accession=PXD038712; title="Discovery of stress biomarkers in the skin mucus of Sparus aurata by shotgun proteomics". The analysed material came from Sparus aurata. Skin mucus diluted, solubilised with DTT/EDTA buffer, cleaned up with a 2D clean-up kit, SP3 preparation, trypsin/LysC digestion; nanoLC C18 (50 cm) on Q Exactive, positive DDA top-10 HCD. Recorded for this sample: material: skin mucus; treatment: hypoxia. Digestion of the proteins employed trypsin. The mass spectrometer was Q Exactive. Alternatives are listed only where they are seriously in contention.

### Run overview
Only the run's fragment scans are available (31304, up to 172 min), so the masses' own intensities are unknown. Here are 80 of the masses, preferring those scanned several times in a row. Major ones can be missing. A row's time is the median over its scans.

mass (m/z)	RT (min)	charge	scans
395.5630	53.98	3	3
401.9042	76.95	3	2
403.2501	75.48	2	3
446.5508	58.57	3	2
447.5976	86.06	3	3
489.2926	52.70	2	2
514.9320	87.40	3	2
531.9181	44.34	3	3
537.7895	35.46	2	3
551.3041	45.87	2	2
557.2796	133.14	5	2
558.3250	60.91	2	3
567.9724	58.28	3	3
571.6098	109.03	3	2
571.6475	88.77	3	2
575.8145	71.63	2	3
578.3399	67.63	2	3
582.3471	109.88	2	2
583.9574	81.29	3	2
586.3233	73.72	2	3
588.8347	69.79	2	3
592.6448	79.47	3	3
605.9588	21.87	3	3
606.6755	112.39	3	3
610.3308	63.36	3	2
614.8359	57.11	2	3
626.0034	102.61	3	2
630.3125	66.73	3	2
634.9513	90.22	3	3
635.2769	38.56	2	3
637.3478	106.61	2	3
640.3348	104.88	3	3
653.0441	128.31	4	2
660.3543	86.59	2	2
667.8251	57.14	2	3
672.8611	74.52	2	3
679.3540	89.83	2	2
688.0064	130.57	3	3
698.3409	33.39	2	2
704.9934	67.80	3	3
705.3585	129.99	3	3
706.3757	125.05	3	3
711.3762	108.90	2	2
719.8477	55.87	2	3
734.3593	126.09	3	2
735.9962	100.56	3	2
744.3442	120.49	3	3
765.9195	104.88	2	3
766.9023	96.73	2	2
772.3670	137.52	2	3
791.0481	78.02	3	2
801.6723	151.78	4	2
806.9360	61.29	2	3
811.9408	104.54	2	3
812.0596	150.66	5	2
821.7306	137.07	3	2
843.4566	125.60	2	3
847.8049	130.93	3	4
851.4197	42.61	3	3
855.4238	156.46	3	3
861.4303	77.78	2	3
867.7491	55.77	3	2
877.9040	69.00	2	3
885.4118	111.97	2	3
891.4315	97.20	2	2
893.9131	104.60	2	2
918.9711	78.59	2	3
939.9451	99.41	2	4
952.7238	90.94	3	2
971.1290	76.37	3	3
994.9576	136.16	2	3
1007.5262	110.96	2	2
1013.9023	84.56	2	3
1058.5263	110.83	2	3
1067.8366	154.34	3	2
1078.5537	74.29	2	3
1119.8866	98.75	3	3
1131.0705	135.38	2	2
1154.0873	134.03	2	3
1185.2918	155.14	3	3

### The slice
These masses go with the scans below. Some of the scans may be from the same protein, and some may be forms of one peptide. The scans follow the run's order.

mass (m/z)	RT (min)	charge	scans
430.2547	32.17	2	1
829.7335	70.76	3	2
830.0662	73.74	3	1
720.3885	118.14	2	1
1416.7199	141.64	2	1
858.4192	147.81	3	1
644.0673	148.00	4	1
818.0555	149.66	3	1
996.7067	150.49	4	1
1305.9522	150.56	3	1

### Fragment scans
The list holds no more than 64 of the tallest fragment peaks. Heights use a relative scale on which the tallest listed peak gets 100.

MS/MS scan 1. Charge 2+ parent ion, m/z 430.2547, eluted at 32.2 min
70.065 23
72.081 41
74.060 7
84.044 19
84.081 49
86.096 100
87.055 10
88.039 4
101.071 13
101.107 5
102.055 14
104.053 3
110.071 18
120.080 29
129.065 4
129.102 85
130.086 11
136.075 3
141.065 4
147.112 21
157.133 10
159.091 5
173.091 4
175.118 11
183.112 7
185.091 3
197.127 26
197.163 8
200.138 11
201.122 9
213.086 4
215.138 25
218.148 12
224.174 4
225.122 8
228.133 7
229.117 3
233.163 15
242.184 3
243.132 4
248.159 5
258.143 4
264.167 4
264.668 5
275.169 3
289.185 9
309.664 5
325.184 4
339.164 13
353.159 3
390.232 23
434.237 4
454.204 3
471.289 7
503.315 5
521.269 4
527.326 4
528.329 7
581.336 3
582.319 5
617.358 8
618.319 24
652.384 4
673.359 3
Suggested sequence: KLPSWTK, 95%
Source protein: Lysozyme g (lys, B2RFG5)
Assignments:
- Imm-P, 70.065
- Imm-T, 74.060
- Imm-K-NH3, 84.081
- Imm-L/I, 86.096
- a1, 101.107
- y1-H2O, 129.102
- y1-NH3, 130.086
- y1, 147.112
- Imm-W, 159.091
- b2-H2O, 224.174
- b2, 242.184
- y2, 248.159
- y5(2+), 309.664
- y3, 434.237
- y4, 521.269
- y5, 618.319

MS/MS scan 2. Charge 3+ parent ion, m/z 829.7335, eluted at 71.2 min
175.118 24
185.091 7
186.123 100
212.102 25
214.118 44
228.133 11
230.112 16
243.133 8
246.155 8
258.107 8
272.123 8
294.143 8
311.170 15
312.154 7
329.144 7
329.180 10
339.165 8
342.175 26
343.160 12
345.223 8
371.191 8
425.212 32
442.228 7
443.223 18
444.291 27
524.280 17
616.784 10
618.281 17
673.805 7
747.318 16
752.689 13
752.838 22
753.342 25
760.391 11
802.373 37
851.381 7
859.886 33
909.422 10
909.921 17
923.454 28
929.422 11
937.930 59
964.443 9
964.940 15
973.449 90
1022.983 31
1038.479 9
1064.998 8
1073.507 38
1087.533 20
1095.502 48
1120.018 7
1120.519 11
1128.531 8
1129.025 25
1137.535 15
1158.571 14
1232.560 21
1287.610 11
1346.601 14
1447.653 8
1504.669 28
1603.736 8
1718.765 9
Suggested sequence: NVQTVAGVDVGTNHGDYSNDVVAR, 99%
Source protein: Lysozyme g (lys, B2RFG5)
Assignments:
- y1, 175.118
- a2, 186.123
- internal-QT-H2O, 212.102
- b2, 214.118
- internal-VQ, 228.133
- internal-QT, 230.112
- y2, 246.155
- internal-GVD, 272.123
- internal-VQT-H2O, 311.170
- internal-NDV, 329.144
- internal-VQT, 329.180
- b3, 342.175
- internal-AGVD, 343.160
- y3, 345.223
- internal-GVDV, 371.191
- b4-H2O, 425.212
- b4, 443.223
- y4, 444.291
- b5-H2O, 524.280
- y11(2+), 616.784
- y12(2+), 673.805
- y14(2+), 752.838
- y14(2+) 13C, 753.342
- y7, 760.391
- y15(2+), 802.373
- y16(2+), 859.886
- y17(2+), 909.422
- y17(2+) 13C, 909.921
- y8, 923.454
- y18-NH3(2+), 929.422
- y18(2+), 937.930
- y19-H2O(2+), 964.443
- b19(2+), 964.940
- y19(2+), 973.449
- y20(2+), 1022.983
- y9, 1038.479
- y21-NH3(2+), 1064.998
- y21(2+), 1073.507
- y10, 1095.502
- y22-H2O(2+), 1128.531
- y22-NH3(2+), 1129.025
- y22(2+), 1137.535
- y11, 1232.560
- y12, 1346.601
- y13, 1447.653
- y14, 1504.669
- y15, 1603.736
- y16, 1718.765

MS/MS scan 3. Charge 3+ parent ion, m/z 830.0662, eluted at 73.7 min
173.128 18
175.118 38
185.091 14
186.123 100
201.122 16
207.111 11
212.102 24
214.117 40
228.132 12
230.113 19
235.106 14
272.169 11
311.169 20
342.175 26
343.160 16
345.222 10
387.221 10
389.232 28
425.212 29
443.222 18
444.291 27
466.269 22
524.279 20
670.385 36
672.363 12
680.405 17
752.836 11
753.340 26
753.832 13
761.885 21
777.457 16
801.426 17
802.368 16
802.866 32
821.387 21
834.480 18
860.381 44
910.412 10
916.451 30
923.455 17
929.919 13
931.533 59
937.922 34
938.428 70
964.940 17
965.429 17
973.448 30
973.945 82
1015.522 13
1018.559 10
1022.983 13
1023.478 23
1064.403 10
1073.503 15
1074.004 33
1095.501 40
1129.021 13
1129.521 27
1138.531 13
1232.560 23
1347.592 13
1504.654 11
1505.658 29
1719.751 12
Compared with scan 2, the neutral mass is about 1.00 Da heavier. The peaks in common include scan 2's b3, b4, y1, y3, y4, y8, y10 and y11. Moved by the same mass, divided by the ion's charge: scan 2's b19(2+) to 965.429, y12 to 1347.592, y14 to 1505.658, y14(2+) to 753.340, y15(2+) to 802.866.
Suggested sequence: NVQTVAGVDVGTN(deam)HGDYSNDVVAR, 98%
Source protein: Lysozyme g (lys, B2RFG5)
Assignments:
- internal-TV-CO, 173.128
- y1, 175.118
- a2, 186.123
- internal-TV, 201.122
- internal-QT-H2O, 212.102
- b2, 214.117
- internal-VQ, 228.132
- internal-QT, 230.113
- b3, 342.175
- internal-AGVD, 343.160
- y3, 345.222
- b4-H2O, 425.212
- b4, 443.222
- y4, 444.291
- b5-H2O, 524.279
- y14(2+), 753.340
- y15(2+), 802.866
- y16(2+), 860.381
- y8, 923.455
- y18-NH3(2+), 929.919
- y18(2+), 938.428
- y19-H2O(2+), 964.940
- b19(2+), 965.429
- y19(2+), 973.945
- y20(2+), 1023.478
- y21(2+), 1074.004
- y10, 1095.501
- y22-H2O(2+), 1129.021
- y22-NH3(2+), 1129.521
- y11, 1232.560
- y12, 1347.592
- y14, 1505.658
- y16, 1719.751

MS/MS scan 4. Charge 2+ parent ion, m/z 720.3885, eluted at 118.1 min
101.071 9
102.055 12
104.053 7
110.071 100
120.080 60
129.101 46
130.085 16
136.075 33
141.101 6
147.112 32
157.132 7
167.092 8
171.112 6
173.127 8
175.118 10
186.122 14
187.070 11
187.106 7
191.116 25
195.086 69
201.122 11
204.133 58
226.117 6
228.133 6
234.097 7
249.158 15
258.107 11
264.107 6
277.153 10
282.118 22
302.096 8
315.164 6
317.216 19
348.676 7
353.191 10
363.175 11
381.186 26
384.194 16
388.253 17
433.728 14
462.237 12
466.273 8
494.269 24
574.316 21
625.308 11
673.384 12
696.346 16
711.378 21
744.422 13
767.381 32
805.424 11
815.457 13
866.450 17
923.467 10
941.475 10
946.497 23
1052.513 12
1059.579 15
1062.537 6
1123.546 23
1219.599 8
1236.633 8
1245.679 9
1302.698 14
Suggested sequence: HGSVIMAAVGEAIGK, 99%
Source protein: Alpha-2 globin (Q19LH2)
Assignments:
- Imm-E, 102.055
- Imm-M, 104.053
- Imm-H, 110.071
- y1-H2O, 129.101
- y1-NH3, 130.085
- y1, 147.112
- a2, 167.092
- internal-AV, 171.112
- y2-H2O, 186.122
- internal-GE, 187.070
- y2-NH3, 187.106
- b2, 195.086
- y2, 204.133
- internal-AVG, 228.133
- internal-GEA, 258.107
- b3-H2O, 264.107
- b3, 282.118
- y3, 317.216
- b7(2+), 348.676
- a4, 353.191
- b4-H2O, 363.175
- b4, 381.186
- b8(2+), 384.194
- y4, 388.253
- b9(2+), 433.728
- b10(2+), 462.237
- a5, 466.273
- b5, 494.269
- y6, 574.316
- b6, 625.308
- y7, 673.384
- b7, 696.346
- prec-H2O(2+), 711.378
- y8, 744.422
- b8, 767.381
- y9, 815.457
- b9, 866.450
- b10, 923.467
- y10, 946.497
- b11, 1052.513
- y11, 1059.579
- b12, 1123.546
- b13, 1236.633
- y13, 1245.679
- y14, 1302.698

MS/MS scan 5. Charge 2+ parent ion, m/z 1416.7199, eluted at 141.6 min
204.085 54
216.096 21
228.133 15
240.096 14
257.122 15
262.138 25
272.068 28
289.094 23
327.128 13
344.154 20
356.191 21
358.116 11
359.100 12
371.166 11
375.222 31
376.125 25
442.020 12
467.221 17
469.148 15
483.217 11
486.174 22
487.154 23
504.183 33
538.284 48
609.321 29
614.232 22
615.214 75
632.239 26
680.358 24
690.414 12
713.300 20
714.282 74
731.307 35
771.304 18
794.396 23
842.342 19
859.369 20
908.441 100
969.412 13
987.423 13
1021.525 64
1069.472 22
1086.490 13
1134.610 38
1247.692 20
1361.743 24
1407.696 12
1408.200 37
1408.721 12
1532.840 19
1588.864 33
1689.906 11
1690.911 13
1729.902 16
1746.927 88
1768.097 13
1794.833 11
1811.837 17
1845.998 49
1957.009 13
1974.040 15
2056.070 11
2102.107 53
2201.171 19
Suggested sequence: QC(cam)SQQVGAQVGTGGLNLLINNAAYLDK, 99%
Source protein: C-factor-like (LOC115575889, A0A671YWK5)
Assignments:
- internal-SQ, 216.096
- internal-QV, 228.133
- internal-QQ, 257.122
- y2, 262.138
- b2-NH3, 272.068
- b2, 289.094
- internal-SQQ, 344.154
- internal-QQV, 356.191
- b3-H2O, 358.116
- b3-NH3, 359.100
- internal-NNAA, 371.166
- y3, 375.222
- b3, 376.125
- b4-H2O, 486.174
- b4-NH3, 487.154
- b4, 504.183
- y4, 538.284
- y5, 609.321
- b5-H2O, 614.232
- b5-NH3, 615.214
- b5, 632.239
- y6, 680.358
- b6-H2O, 713.300
- b6-NH3, 714.282
- b6, 731.307
- b7-NH3, 771.304
- y7, 794.396
- b8-NH3, 842.342
- b8, 859.369
- y8, 908.441
- b9-H2O, 969.412
- b9, 987.423
- y9, 1021.525
- b10-NH3, 1069.472
- b10, 1086.490
- y10, 1134.610
- y11, 1247.692
- y12, 1361.743
- prec-H2O(2+), 1407.696
- prec-NH3(2+), 1408.200
- y15, 1588.864
- y16, 1689.906
- y16 13C, 1690.911
- y17-NH3, 1729.902
- y17, 1746.927
- y18, 1845.998
- y19-NH3, 1957.009
- y19, 1974.040
- y21, 2102.107
- y22, 2201.171

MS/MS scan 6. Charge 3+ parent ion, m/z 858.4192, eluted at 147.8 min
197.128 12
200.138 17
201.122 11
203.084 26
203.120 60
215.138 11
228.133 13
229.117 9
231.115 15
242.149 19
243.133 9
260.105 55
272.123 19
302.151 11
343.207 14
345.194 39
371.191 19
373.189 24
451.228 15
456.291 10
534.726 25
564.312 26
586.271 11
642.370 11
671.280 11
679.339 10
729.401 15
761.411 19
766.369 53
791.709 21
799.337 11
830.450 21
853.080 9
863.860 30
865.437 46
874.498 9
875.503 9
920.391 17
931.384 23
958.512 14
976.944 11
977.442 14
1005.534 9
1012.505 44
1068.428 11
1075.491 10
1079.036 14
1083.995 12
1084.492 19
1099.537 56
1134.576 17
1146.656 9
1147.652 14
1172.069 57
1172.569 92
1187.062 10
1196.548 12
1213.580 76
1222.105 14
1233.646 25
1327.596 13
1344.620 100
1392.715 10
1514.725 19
Suggested sequence: RGAWDSEEHLC(cam)QGAEILVDFIK, 90%
Source protein: Lysozyme g (lys, B2RFG5)
Assignments:
- b9(2+), 534.726
- b5, 586.271
- b11(2+), 671.280
- b14(2+), 799.337
- b15(2+), 863.860
- b16(2+), 920.391
- b8, 931.384
- b17(2+), 976.944
- b17(2+) 13C, 977.442
- b9, 1068.428
- b19-NH3(2+), 1075.491
- b19(2+), 1083.995
- b19(2+) 13C, 1084.492
- y12, 1392.715
Apparently also in the isolation window: MVGEEFLDRLDFYQTSWLPAR, 3+, precursor 858.42. Ions: b2 231.115, y3 343.207, y4 456.291, y5 642.370, y6 729.401, y7 830.450

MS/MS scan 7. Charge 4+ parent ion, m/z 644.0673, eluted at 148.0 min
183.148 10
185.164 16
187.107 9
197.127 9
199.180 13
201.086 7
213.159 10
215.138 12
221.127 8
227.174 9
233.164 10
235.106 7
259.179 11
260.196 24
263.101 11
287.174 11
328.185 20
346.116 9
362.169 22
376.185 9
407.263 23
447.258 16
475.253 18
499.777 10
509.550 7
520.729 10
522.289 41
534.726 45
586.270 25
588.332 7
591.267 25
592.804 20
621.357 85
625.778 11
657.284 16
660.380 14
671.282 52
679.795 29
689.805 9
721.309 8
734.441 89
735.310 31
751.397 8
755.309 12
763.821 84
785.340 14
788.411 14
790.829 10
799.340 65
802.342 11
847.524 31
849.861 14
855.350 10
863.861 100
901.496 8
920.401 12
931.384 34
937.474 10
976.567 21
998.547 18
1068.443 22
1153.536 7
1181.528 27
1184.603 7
Same neutral mass as scan 6, at another charge and at about the same time. The peaks in common include that scan's b5, b8, b9, b9(2+), b11(2+), b14(2+), b15(2+) and b16(2+).
Suggested sequence: RGAWDSEEHLC(cam)QGAEILVDFIK, 99%
Source protein: Lysozyme g (lys, B2RFG5)
Assignments:
- internal-LV-CO, 185.164
- internal-IL-CO, 199.180
- internal-AE, 201.086
- internal-LV, 213.159
- internal-IL, 227.174
- internal-DF-CO, 235.106
- y2, 260.196
- internal-DF, 263.101
- internal-LVD, 328.185
- internal-C(cam)QG, 346.116
- internal-VDF, 362.169
- internal-DFI, 376.185
- y3, 407.263
- internal-LVDF, 475.253
- b13(3+), 509.550
- y4, 522.289
- b9(2+), 534.726
- b5, 586.270
- b10(2+), 591.267
- y5, 621.357
- b11(2+), 671.282
- y6, 734.441
- b12(2+), 735.310
- b13-NH3(2+), 755.309
- b13(2+), 763.821
- b14-NH3(2+), 790.829
- b14(2+), 799.340
- b7, 802.342
- y7, 847.524
- b15-NH3(2+), 855.350
- b15(2+), 863.861
- b16(2+), 920.401
- b8, 931.384
- y8, 976.567
- b9, 1068.443
- a10, 1153.536
- b10, 1181.528

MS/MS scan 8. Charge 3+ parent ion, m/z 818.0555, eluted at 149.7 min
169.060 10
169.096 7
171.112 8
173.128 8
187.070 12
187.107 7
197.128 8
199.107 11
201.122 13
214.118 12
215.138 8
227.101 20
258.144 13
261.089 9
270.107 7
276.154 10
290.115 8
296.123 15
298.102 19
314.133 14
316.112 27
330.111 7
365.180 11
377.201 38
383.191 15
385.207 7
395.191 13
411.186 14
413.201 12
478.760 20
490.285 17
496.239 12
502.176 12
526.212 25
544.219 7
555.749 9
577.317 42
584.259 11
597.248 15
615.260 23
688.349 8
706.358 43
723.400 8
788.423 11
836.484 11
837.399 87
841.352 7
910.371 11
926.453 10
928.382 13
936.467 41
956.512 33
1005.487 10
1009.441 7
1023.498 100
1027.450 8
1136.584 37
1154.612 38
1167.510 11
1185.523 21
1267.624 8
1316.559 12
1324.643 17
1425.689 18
Suggested sequence: EGEIDAPESVTGMLSVMESLTEK, 99%
Source protein: C-factor-like (LOC115575889, A0A671YWK5)
Assignments:
- b2-H2O, 169.060
- internal-AP, 169.096
- internal-VT-CO, 173.128
- b2, 187.070
- internal-SV, 187.107
- internal-LT-H2O, 197.128
- internal-PE-CO, 199.107
- internal-VT, 201.122
- internal-LT, 215.138
- internal-PE, 227.101
- y2-H2O, 258.144
- internal-ME, 261.089
- y2, 276.154
- internal-TGM, 290.115
- internal-PES-H2O, 296.123
- b3-H2O, 298.102
- internal-PES, 314.133
- b3, 316.112
- y3, 377.201
- b4-H2O, 411.186
- internal-PESV, 413.201
- y4, 490.285
- b5-H2O, 526.212
- b5, 544.219
- y5, 577.317
- b6-H2O, 597.248
- b6, 615.260
- y6-H2O, 688.349
- y6, 706.358
- y7, 837.399
- b8, 841.352
- b9-H2O, 910.371
- b9, 928.382
- y8, 936.467
- y9-H2O, 1005.487
- b10-H2O, 1009.441
- y9, 1023.498
- b10, 1027.450
- y10, 1136.584
- b12-H2O, 1167.510
- b12, 1185.523
- y11, 1267.624
- b13, 1316.559
- y12, 1324.643
- y13, 1425.689

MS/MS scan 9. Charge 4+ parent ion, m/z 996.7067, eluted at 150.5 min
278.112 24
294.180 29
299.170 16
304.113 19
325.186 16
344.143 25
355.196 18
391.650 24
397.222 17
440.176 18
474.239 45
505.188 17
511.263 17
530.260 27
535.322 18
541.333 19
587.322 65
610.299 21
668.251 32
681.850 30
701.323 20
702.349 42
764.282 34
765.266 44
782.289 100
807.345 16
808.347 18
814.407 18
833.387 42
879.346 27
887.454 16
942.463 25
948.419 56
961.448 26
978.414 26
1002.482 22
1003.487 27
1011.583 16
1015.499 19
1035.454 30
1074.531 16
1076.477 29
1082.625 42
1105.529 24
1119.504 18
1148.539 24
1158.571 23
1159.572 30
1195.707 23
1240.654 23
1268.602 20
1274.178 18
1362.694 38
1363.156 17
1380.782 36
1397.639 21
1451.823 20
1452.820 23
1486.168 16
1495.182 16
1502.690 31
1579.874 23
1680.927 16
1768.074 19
Suggested sequence: not identified

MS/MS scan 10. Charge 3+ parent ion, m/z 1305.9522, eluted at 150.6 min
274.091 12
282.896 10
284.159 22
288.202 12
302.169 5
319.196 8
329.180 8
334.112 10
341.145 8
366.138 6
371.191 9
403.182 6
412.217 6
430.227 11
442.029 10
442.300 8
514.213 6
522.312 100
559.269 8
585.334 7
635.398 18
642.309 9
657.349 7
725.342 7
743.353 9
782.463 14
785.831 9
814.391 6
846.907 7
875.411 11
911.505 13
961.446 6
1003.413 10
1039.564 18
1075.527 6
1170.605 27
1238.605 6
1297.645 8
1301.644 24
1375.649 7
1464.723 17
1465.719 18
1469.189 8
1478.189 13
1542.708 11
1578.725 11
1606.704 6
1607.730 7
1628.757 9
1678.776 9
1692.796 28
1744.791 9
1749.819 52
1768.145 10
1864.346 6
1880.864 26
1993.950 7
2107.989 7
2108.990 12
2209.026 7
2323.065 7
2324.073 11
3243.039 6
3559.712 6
Suggested sequence: STLQNTTTEGMQTTLNTNLMGPMYM(ox)TQEFLPHLR, 40%; else STLQNTTTEGMQTTLNTNLMGPM(ox)YMTQEFLPHLR, 30%; else STLQNTTTEGMQTTLNTNLM(ox)GPMYMTQEFLPHLR, 10%; else STLQNTTTEGM(ox)QTTLNTNLMGPMYMTQEFLPHLR, 5%
The peaks do not settle the modification site.
Source protein: a variant or close relative of C-factor-like (LOC115575889, A0A671YWK5)
Assignments under the best match:
- b3-H2O, 284.159
- y2, 288.202
- b3, 302.169
- internal-TLN, 329.180
- b4-H2O, 412.217
- b4, 430.227
- y4, 522.312
- y5, 635.398
- y6, 782.463
- y7, 911.505
- y8, 1039.564

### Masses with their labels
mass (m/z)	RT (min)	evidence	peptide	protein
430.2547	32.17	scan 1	KLPSWTK	lys
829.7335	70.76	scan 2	NVQTVAGVDVGTNHGDYSNDVVAR	lys
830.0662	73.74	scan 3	NVQTVAGVDVGTN(deam)HGDYSNDVVAR	lys
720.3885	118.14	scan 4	HGSVIMAAVGEAIGK	Alpha-2 globin (Q19LH2)
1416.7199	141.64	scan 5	QC(cam)SQQVGAQVGTGGLNLLINNAAYLDK	C-factor-like (A0A671YWK5)
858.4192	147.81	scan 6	RGAWDSEEHLC(cam)QGAEILVDFIK	lys
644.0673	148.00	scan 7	RGAWDSEEHLC(cam)QGAEILVDFIK	lys
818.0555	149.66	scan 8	EGEIDAPESVTGMLSVMESLTEK	C-factor-like (A0A671YWK5)
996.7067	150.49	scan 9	unknown	-
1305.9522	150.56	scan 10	STLQNTTTEGMQTTLNTNLMGPMYM(ox)TQEFLPHLR (site uncertain)	a variant or close relative of C-factor-like (A0A671YWK5)

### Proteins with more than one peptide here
- Scans 1, 2, 3, 6 and 7: 3 peptides of Lysozyme g (lys, B2RFG5). These scans cover residues 106-127, 132-138 and 155-178 of its 188 residues.
- Scans 5, 8 and 10: 3 peptides of C-factor-like (LOC115575889, A0A671YWK5) or of its close relatives.